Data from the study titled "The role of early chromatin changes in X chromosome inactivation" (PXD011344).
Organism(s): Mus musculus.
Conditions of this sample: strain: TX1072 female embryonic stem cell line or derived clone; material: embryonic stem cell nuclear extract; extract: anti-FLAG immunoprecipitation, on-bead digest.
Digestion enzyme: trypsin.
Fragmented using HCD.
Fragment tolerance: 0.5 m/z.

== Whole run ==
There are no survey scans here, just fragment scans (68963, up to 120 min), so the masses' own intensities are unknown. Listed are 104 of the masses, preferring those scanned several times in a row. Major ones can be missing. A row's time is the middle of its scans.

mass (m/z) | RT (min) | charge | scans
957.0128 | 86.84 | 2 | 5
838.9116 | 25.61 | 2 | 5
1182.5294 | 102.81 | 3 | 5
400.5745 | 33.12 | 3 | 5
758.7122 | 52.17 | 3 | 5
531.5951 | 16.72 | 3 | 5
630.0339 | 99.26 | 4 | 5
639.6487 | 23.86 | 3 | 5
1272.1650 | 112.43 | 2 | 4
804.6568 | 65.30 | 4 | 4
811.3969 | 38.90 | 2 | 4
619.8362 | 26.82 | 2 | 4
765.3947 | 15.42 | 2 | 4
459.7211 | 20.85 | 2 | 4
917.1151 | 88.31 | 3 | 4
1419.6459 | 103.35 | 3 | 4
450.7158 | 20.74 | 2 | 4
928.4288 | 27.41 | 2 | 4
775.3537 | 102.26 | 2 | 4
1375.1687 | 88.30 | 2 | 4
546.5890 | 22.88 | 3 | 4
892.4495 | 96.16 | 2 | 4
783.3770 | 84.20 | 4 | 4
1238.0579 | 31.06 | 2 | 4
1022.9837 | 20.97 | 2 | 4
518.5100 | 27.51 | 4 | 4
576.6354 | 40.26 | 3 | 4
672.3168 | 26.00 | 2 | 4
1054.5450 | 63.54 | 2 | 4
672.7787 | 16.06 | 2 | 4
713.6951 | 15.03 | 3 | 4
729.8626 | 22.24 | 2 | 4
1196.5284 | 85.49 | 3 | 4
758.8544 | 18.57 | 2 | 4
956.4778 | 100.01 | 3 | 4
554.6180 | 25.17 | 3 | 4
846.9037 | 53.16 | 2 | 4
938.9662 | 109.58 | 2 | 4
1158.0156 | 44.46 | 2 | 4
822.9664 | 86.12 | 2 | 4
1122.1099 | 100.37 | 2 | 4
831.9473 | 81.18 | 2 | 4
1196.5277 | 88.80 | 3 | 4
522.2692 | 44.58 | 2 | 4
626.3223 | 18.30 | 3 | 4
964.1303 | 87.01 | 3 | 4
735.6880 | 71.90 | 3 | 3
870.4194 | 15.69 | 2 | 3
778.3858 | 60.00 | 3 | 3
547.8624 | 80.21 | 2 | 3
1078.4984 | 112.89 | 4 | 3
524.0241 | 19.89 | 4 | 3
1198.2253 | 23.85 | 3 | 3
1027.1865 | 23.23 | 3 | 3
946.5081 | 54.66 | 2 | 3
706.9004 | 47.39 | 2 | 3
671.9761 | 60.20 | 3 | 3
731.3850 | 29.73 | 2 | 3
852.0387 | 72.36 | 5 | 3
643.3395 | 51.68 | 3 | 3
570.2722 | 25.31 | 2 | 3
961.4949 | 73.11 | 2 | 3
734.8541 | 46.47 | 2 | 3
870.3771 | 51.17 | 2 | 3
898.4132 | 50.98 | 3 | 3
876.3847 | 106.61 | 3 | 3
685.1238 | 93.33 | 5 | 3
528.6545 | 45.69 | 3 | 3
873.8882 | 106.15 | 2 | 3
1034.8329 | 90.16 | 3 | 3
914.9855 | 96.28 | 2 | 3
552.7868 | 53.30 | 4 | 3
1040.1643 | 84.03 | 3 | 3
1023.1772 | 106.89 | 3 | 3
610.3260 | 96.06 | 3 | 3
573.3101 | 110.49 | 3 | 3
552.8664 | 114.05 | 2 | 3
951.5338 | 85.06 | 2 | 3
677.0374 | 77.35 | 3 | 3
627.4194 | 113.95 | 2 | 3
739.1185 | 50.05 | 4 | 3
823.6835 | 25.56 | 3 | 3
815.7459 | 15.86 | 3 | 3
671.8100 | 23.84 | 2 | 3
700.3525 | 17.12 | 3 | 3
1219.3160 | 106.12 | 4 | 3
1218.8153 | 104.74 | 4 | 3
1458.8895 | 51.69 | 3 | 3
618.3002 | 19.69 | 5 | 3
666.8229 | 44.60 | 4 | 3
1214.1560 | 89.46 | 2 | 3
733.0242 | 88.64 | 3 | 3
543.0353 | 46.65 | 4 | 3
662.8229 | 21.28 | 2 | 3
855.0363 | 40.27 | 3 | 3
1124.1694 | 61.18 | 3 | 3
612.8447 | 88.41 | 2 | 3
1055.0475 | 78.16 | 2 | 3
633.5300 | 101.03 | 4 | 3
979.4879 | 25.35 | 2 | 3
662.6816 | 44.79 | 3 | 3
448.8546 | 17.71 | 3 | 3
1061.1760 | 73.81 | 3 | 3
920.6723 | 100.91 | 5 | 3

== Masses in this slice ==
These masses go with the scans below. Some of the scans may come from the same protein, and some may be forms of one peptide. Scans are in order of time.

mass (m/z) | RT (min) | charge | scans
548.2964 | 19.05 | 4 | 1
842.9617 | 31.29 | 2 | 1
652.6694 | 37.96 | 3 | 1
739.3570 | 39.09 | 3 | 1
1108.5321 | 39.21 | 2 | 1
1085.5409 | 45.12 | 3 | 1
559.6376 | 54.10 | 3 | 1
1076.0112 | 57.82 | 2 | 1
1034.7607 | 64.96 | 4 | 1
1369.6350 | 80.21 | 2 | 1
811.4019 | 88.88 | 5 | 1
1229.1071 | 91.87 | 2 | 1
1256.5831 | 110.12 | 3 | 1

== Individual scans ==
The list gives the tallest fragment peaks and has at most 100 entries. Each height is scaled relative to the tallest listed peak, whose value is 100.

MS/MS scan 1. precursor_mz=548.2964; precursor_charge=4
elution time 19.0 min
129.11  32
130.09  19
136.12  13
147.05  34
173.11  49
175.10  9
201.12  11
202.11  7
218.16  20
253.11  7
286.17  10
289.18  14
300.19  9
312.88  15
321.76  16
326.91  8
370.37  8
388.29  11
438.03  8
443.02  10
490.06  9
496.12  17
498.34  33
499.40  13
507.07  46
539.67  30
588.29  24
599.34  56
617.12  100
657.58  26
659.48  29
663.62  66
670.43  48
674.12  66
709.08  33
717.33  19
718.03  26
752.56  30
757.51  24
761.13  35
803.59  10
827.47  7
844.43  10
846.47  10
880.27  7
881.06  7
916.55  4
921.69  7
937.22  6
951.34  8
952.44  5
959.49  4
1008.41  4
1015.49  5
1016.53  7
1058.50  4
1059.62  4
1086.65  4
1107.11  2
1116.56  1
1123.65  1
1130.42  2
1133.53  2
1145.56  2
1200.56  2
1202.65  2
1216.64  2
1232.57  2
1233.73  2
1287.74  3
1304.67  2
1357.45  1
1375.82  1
Best candidate: LRLDTASSNGYQRPGSVVAAK (prob. 99%)
Identified fragments:
617.12  y12++
674.12  y13++
599.34  b5
670.43  b6
507.07  y10++
761.13  y15++
147.05  y1
498.34  b4
129.11  y1-H2O
539.67  b15+++
588.29  y11++
757.51  b7
218.16  y2
717.33  y14++
289.18  y3
136.12  Y immonium
499.40  b4 13C
201.12  y2-NH3
388.29  y4
443.02  y9++
844.43  b8
300.19  b5++
370.37  y4-H2O or b7-H2O++
326.91  b6-H2O++
827.47  b8-NH3
253.11  b2-NH3
1015.49  b10

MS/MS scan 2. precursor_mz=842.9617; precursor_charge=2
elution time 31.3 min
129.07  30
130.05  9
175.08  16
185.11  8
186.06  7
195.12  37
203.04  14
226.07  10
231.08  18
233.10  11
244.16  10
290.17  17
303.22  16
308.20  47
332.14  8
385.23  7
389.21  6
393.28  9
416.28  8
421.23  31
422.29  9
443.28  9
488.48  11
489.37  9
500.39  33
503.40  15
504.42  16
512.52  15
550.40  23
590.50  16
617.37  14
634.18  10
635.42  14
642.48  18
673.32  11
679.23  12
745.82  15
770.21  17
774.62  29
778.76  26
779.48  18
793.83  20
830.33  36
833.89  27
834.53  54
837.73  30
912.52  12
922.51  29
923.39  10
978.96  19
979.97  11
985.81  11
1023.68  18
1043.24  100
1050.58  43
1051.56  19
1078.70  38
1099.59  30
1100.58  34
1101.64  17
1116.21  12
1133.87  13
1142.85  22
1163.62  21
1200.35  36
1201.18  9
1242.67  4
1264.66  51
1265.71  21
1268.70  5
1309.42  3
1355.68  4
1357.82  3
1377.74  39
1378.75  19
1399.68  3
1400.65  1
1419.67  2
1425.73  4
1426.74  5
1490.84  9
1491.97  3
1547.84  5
Best candidate: HGIITLQAFSEANRK (prob. 99%)
Identified fragments:
1264.66  y11
308.20  b3
1050.58  y9
1377.74  y12
195.12  b2
421.23  b4
129.07  y1-H2O
774.62  y14++
922.51  y8
833.89  parent-H2O++
1265.71  y11 13C
1163.62  y10
1378.75  y12 13C
290.17  b3-H2O
303.22  y2
504.42  b5-H2O
617.37  y5 or b6-H2O
635.42  b6
923.39  y8 13C
393.28  a4
1490.84  y13
422.29  b4 13C
1547.84  y14
1268.70  b12
1491.97  y13 13C

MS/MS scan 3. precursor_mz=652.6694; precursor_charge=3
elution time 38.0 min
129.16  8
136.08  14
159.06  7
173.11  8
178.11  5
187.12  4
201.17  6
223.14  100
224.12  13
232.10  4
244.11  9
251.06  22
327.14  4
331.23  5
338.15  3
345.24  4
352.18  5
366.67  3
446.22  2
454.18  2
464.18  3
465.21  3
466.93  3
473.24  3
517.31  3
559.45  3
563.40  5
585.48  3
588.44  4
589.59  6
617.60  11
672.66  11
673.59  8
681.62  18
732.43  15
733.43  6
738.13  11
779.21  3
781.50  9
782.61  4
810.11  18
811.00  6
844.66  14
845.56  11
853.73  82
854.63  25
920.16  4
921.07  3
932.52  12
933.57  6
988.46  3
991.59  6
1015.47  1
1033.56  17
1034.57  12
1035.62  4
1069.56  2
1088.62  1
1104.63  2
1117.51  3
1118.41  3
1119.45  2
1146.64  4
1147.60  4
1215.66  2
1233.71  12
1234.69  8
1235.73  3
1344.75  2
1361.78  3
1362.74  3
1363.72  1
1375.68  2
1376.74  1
Best candidate: SYSGSIQSLTSIGSKESPK (prob. 99%)
Identified fragments:
223.14  a2
853.73  y17++
251.06  b2
810.11  y16++
681.62  y13++
1033.56  y10
732.43  y7
136.08  Y immonium
844.66  y17-H2O++
932.52  y9
1034.57  y10 13C
1233.71  y12
672.66  y13-H2O++
617.60  y12++
738.13  y14++
244.11  y2
781.50  y15++
1234.69  y12 13C
129.16  y1-H2O
933.57  y9 13C
733.43  y7 13C
331.23  y3
1146.64  y11
1147.60  y11 13C
588.44  y5
1361.78  y13
517.31  y10++
338.15  b3
366.67  y7++
1362.74  y13 13C
466.93  y9++
464.18  b5-H2O

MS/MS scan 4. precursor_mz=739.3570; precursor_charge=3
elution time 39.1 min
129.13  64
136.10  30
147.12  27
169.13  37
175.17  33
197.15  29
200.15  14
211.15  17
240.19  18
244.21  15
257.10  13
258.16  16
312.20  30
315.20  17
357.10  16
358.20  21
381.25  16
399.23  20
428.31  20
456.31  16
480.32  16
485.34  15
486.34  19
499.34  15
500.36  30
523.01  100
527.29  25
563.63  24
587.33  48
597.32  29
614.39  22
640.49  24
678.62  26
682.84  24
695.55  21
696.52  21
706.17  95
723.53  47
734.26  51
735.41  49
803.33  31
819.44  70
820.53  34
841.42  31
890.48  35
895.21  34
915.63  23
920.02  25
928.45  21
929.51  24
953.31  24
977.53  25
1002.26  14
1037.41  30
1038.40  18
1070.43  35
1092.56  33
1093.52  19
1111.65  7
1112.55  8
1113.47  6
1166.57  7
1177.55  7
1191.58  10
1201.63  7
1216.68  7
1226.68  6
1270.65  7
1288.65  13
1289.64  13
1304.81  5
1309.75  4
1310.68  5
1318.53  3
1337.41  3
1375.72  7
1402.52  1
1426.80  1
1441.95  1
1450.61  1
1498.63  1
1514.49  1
Best candidate: QQTQQVQSPVDSATMSPVER (prob. 99%)
Identified fragments:
819.44  y7
129.13  b2++
587.33  y5
890.48  y8
820.53  y7 13C
175.17  y1
1092.56  y10
841.42  b7
500.36  y4
597.32  b5-NH3
977.53  y9
614.39  b5
928.45  b8
358.20  b3
486.34  b4
1093.52  y10 13C
240.19  b2-NH3
257.10  b2
1288.65  y12
1289.64  y12 13C
1191.58  y11
1270.65  y12-H2O
1375.72  y13
1309.75  b12-NH3
1498.63  b14

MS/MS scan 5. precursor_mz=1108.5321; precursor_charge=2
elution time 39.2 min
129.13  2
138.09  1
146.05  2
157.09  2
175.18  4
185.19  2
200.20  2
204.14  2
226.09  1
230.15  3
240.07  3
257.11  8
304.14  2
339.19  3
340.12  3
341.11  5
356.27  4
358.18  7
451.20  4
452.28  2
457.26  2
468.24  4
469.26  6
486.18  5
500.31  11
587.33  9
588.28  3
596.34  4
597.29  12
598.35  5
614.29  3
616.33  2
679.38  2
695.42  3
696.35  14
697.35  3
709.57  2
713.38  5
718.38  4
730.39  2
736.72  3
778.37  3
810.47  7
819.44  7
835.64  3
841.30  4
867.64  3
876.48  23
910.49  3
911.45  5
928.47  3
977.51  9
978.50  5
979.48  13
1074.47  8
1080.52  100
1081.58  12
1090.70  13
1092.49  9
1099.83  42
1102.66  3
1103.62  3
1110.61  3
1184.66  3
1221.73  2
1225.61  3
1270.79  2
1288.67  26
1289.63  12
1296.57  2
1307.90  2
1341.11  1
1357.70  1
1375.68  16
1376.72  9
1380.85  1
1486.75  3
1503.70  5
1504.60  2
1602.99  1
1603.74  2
The same neutral mass as scan 4, at another charge and at about the same time. Shared peaks include scan 4's y1, y4, y5, y7, y9, y10, y12 and y13.
Best candidate: QQTQQVQSPVDSATMSPVER (prob. 99%)
Identified fragments:
1099.83  parent-H2O++
1288.67  y12
1375.68  y13
696.35  b6-NH3
1289.63  y12 13C
597.29  b5-NH3
500.31  y4
587.33  y5
977.51  y9
1092.49  y10
1376.72  y13 13C
1074.47  y10-H2O
257.11  b2
819.44  y7
358.18  b3
469.26  b4-NH3
486.18  b4
978.50  y9 13C
1503.70  y14
911.45  b8-NH3
341.11  b3-NH3
713.38  b6
598.35  b5-NH3 13C
841.30  b7
175.18  y1
718.38  y6
468.24  b4-H2O
910.49  b8-H2O
697.35  b6-NH3 13C
240.07  b2-NH3
588.28  y5 13C
695.42  b6-H2O
928.47  b8
614.29  b5
1486.75  y14-NH3
1504.60  y14 13C
157.09  y1-H2O
304.14  y2
1357.70  y13-H2O

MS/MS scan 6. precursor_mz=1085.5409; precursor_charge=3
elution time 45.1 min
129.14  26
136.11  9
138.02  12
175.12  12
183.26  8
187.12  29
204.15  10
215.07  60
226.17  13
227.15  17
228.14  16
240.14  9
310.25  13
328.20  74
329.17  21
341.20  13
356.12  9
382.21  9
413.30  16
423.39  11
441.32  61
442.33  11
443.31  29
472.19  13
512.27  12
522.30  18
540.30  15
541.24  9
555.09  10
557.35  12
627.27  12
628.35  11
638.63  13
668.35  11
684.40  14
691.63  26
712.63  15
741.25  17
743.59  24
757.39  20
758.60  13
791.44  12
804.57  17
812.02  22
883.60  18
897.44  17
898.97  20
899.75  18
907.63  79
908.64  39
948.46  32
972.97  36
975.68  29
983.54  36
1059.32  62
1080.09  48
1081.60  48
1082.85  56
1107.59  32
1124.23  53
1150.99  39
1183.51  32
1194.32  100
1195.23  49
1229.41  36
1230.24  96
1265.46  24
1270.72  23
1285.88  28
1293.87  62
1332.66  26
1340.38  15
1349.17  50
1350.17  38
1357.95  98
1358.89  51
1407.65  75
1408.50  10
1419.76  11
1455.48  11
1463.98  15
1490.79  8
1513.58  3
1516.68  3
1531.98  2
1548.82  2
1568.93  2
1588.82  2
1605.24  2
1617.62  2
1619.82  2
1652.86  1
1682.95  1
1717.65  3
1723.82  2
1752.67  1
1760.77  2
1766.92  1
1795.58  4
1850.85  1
Best candidate: TLLLVQQASSQSMTYSEKDEKENSLPN[+0.9840]GR (prob. 45%); or TLLLVQQASSQSMTYSEKDEKEN[+0.9840]SLPNGR (prob. 20%); or TLLLVQQASSQSMTYSEKDEKENSLPNGR selected as M+1 (prob. 10%); or TLLLVQQASSQ[+0.9840]SMTYSEKDEKENSLPNGR (prob. 10%)
The extra dalton could be deamidation or an isotope peak.
Identified fragments, assuming the first:
1194.32  y21++
1357.95  y24++
1230.24  y22++
1407.65  y25++
328.20  b3
1293.87  y23++
441.32  b4
215.07  b2
1150.99  y20++
1107.59  y19++
187.12  a2
522.30  b5-H2O
741.25  y7-NH3
413.30  a4
540.30  b5 or y5-NH3
1463.98  y26++
310.25  b3-H2O
175.12  y1
627.27  y6-NH3
557.35  y5
442.33  b4 13C
668.35  b6
423.39  b4-H2O
136.11  Y immonium
1516.68  y13
1531.98  b28-H2O++
1766.92  y15

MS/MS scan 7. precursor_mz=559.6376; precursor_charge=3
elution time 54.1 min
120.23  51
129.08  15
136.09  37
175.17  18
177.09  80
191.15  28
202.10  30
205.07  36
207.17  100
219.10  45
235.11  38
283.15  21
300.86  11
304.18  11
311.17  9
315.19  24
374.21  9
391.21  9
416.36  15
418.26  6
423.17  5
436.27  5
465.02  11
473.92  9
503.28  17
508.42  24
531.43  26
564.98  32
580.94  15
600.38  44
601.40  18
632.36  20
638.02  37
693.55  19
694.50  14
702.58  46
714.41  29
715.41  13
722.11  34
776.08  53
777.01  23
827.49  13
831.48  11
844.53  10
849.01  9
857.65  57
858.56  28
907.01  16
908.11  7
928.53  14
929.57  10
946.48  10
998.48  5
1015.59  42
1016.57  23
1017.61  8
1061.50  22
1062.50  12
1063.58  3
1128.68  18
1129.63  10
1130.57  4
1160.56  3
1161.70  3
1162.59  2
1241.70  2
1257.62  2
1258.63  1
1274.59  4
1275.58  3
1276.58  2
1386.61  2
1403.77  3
Best candidate: SFSNIISTLNPEAKR (prob. 99%)
Identified fragments:
207.17  a2
120.23  F immonium
600.38  y5
1015.59  y9
235.11  b2
722.11  y13++
564.98  y10++
714.41  y6
508.42  y9++
1016.57  y9 13C
175.17  y1
1128.68  y10
601.40  y5 13C
503.28  y4
928.53  y8
715.41  y6 13C
827.49  y7
465.02  y8++
300.86  y5++
304.18  b3-H2O
1129.63  y10 13C
929.57  y8 13C
374.21  y3
418.26  b4-H2O
436.27  b4
998.48  y9-NH3
1241.70  y11

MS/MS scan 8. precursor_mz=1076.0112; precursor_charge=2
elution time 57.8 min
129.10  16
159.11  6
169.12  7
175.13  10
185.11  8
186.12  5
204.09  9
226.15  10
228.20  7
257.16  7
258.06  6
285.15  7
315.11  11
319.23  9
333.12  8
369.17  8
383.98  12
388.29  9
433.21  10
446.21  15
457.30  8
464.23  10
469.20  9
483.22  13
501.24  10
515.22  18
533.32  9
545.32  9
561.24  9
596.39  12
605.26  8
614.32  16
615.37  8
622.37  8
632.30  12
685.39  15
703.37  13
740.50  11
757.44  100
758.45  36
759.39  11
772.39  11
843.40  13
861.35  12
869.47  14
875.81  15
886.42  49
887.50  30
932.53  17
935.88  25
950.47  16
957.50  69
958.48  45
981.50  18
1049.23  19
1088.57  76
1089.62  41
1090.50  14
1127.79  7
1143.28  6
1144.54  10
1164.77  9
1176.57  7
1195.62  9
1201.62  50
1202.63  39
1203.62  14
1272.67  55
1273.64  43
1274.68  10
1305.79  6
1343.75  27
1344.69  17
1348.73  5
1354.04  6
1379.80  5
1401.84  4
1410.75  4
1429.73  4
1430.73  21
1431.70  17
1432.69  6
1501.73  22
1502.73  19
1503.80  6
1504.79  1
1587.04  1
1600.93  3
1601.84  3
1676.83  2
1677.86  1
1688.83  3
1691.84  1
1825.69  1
Best candidate: STGSMSVASAALMAEPVQNGSR (prob. 99%)
Identified fragments:
757.44  y7
1088.57  y10
957.50  y9
1272.67  y12
1201.62  y11
886.42  y8
958.48  y9 13C
1273.64  y12 13C
1089.62  y10 13C
1202.63  y11 13C
758.45  y7 13C
887.50  y8 13C
1343.75  y13
1501.73  y15
1430.73  y14
1502.73  y15 13C
1344.69  y13 13C
932.53  b11-H2O
1431.70  y14 13C
950.47  b11
446.21  b5-H2O
869.47  y8-NH3
703.37  b8-H2O
632.30  b7-H2O
861.35  b10-H2O
315.11  b4-H2O
175.13  y1
433.21  y4
464.23  b5
533.32  b6-H2O
319.23  y3
561.24  y5
333.12  b4
622.37  a7
228.20  b3-H2O
1176.57  b13-H2O
1601.84  y16 13C
1600.93  y16

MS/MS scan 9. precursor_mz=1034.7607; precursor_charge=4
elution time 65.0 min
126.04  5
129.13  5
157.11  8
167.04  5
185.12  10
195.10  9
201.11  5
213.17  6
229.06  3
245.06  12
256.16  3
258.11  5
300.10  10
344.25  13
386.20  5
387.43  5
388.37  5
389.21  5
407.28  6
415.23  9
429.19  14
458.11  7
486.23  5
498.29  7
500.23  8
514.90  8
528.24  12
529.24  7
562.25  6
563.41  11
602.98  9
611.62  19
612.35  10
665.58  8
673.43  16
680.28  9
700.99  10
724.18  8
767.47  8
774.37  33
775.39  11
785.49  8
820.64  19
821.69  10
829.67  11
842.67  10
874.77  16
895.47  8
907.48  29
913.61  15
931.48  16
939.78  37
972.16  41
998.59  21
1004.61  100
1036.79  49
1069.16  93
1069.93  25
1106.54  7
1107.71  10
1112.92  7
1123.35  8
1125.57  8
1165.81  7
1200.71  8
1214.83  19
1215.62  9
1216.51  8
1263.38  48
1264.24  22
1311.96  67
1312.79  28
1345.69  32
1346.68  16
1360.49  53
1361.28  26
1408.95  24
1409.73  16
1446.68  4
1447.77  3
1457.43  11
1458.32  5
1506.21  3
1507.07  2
Best candidate: ALDEVTSSQPPPPPPPPPPTQEAQETTPSLDEELSKEAK selected as M+1 (prob. 75%); or ALDEVTSSQPPPPPPPPPPTQEAQ[+0.9840]ETTPSLDEELSKEAK (prob. 5%); or ALDEVTSSQPPPPPPPPPPTQ[+0.9840]EAQETTPSLDEELSKEAK (prob. 5%)
Identified fragments, assuming the first:
1004.61  y28+++
1069.16  y30+++
1311.96  y24++
1360.49  y25++
1036.79  y29+++
1263.38  y23++
972.16  y27+++
939.78  y26+++
774.37  y14++
1345.69  y12
907.48  y25+++
1408.95  y26++
1214.83  y22++
1346.68  y12 13C
874.77  y24+++
673.43  y12++
931.48  b9
429.19  b4
528.24  b5
563.41  b11++
1457.43  y27++
842.67  y23+++
185.12  b2
300.10  b3
500.23  a5
785.49  b8-H2O
157.11  a2
1125.57  b11
562.25  y5
129.13  y1-H2O
167.04  b2-H2O
201.11  y2-NH3
1446.68  y13
1447.77  y13 13C

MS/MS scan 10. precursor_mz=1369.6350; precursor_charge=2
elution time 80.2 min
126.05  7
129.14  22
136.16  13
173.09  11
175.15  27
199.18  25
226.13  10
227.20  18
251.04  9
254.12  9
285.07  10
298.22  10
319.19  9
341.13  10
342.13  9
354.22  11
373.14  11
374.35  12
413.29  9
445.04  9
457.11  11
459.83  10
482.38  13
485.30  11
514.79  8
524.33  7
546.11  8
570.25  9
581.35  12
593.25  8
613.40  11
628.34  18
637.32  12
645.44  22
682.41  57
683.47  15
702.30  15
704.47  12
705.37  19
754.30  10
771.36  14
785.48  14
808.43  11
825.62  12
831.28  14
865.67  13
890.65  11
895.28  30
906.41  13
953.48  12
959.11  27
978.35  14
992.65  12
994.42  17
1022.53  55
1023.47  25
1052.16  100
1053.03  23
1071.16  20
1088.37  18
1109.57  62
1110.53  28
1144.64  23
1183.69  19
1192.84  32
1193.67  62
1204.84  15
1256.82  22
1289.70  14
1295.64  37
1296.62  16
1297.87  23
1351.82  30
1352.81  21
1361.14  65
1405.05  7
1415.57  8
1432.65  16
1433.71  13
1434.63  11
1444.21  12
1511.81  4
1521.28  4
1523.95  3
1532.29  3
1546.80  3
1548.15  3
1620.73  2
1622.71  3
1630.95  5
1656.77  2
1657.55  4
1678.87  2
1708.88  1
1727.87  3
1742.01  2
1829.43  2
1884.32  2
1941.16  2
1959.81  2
Best candidate: LIFFDGEEAFHHWSPQDSLYGSR (prob. 99%)
Identified fragments:
1052.16  y18++
1109.57  y10
682.41  y6
1022.53  y9 or b9
1295.64  y11
1110.53  y10 13C
959.11  y16++
175.15  y1
199.18  a2
1256.82  y21++
227.20  b2
1296.62  y11 13C
1432.65  y12
683.47  y6 13C
785.48  y13++
136.16  Y immonium
482.38  y4
1433.71  y12 13C
374.35  b3
319.19  y3

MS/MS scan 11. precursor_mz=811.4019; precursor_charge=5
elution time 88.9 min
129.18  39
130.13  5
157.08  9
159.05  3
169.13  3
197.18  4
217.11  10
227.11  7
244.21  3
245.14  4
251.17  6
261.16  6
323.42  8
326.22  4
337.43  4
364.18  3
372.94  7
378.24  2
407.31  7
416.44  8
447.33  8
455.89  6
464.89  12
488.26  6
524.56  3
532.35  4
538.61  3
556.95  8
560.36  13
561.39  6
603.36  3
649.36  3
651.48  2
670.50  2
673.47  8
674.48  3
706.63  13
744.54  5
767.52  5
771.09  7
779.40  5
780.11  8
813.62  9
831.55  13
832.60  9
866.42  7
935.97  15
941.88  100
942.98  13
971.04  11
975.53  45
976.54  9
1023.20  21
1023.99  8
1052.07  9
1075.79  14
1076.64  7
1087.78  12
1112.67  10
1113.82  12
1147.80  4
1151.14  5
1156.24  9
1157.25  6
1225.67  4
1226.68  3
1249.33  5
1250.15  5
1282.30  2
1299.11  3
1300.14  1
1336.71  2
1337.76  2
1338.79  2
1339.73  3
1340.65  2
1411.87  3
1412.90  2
Best candidate: GVPVLHLIASPFPEVWHTMDDNEENLHASTIDNLNK (prob. 99%)
Identified fragments:
941.88  y24+++
975.53  y9
129.18  a2 or y1-H2O
1023.20  y26+++
1075.79  y28+++
1087.78  y19++
1112.67  y10
1052.07  y27+++
976.54  y9 13C
157.08  b2
1156.24  y20++
556.95  y10++
261.16  y2
1249.33  y21++
1225.67  y11
159.05  W immonium
244.21  y2-NH3
1339.73  y12
1411.87  y24++
1226.68  y11 13C
670.50  y12++
1340.65  y12 13C

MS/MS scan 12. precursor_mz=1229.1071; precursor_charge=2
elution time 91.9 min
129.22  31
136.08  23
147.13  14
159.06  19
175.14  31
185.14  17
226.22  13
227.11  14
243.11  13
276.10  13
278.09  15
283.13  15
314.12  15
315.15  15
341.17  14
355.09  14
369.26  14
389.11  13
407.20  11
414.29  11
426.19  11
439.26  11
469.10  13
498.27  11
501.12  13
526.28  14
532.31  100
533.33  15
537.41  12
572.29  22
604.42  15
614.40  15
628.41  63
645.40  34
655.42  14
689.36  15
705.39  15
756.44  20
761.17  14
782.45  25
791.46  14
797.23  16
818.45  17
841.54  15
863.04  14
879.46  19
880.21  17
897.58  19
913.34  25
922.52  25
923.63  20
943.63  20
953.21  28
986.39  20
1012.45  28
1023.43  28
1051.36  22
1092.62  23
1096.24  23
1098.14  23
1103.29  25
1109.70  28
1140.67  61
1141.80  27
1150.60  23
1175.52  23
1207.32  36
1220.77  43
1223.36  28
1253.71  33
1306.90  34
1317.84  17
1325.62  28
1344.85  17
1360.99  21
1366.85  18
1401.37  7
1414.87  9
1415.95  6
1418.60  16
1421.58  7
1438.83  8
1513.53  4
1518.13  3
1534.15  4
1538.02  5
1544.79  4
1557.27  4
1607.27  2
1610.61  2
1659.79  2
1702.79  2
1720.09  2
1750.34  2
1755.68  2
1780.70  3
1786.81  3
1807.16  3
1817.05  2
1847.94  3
Best candidate: YFQNFGYGNIIQDDHIPFLR (prob. 99%)
Identified fragments:
532.31  y4
628.41  y5-NH3
1140.67  y9
645.40  y5
1253.71  y10
175.14  y1
1012.45  y8
953.21  y16++
1141.80  y9 13C
782.45  y6
879.46  y7-H2O or y15++
897.58  y7
1366.85  y11
533.33  y4 13C
283.13  a2
439.26  b3

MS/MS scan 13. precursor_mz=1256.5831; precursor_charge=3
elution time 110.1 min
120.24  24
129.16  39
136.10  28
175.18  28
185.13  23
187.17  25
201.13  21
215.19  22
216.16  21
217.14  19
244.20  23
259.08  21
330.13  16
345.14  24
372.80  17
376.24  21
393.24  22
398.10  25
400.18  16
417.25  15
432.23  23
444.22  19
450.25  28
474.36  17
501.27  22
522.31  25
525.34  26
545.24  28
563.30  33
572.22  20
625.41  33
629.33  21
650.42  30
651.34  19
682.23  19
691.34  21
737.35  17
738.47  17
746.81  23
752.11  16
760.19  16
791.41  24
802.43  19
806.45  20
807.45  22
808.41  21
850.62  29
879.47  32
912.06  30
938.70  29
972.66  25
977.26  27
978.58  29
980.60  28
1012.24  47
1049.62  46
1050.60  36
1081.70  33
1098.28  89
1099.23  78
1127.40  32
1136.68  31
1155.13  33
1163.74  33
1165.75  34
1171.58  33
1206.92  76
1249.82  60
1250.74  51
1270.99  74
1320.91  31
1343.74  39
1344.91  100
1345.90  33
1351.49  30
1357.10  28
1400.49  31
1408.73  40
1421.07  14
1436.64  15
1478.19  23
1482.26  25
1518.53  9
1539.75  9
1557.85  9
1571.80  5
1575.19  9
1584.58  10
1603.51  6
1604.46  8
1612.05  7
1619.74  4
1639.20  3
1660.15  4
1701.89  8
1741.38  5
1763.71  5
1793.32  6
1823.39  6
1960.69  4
Best candidate: FSQSLQDFQFECIGDAETDDEISIAQSLKEFAR (prob. 99%)
Identified fragments:
1098.28  y20++
1270.99  y23++
1249.82  y11
1250.74  y11 13C
1012.24  y18++
1049.62  y9
1050.60  y9 13C
625.41  y11++
1081.70  b19++ or b9
563.30  b5
650.42  y5
912.06  y16++
1351.49  b24-H2O++
850.62  y7
978.58  y8
450.25  b4
545.24  b5-H2O
175.18  y1
525.34  y9++
522.31  y4
120.24  F immonium
345.14  b3-H2O
746.81  y13++
432.23  b4-H2O
393.24  y3
691.34  b6
376.24  y3-NH3
806.45  b7
682.23  y12++
1603.51  y28++
1660.15  y29++

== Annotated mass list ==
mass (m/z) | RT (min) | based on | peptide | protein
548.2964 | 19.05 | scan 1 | LRLDTASSNGYQRPGSVVAAK | Arhgap42
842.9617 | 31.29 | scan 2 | HGIITLQAFSEANRK | Arhgap42
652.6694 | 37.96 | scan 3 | SYSGSIQSLTSIGSKESPK | Arhgap42
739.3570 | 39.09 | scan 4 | QQTQQVQSPVDSATMSPVER | Rasal2
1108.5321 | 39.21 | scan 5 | QQTQQVQSPVDSATMSPVER | Rasal2
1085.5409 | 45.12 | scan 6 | TLLLVQQASSQSMTYSEKDEKENSLPN[+0.9840]GR (uncertain) | Rasal2
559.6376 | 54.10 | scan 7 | SFSNIISTLNPEAKR | Qpct
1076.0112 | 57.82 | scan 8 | STGSMSVASAALMAEPVQNGSR | Rasal2
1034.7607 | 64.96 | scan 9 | ALDEVTSSQPPPPPPPPPPTQEAQETTPSLDEELSKEAK selected as M+1 (modification uncertain) | Dbn1
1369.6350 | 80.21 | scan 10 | LIFFDGEEAFHHWSPQDSLYGSR | Qpct
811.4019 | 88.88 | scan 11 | GVPVLHLIASPFPEVWHTMDDNEENLHASTIDNLNK | Qpct
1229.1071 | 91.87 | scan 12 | YFQNFGYGNIIQDDHIPFLR | Qpct
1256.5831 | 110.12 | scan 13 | FSQSLQDFQFECIGDAETDDEISIAQSLKEFAR | Arhgap42

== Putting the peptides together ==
- Scans 1, 2, 3 and 13: 4 peptides of Rho GTPase-activating protein 42 (Arhgap42, B2RQE8). These scans cover residues 60-92, 315-329, 716-734 and 749-769 of its 841 residues.
- Scans 4, 5, 6 and 8: 3 peptides of RAS protein activator like 2 (Rasal2, E9PW37). These scans cover residues 824-852, 1043-1064 and 1086-1105 of its 1286 residues.
- Scans 7, 10, 11 and 12: 4 peptides of Glutaminyl-peptide cyclotransferase (Qpct, Q9CYK2). These scans cover residues 120-134, 196-218, 294-313 and 315-350 of its 362 residues.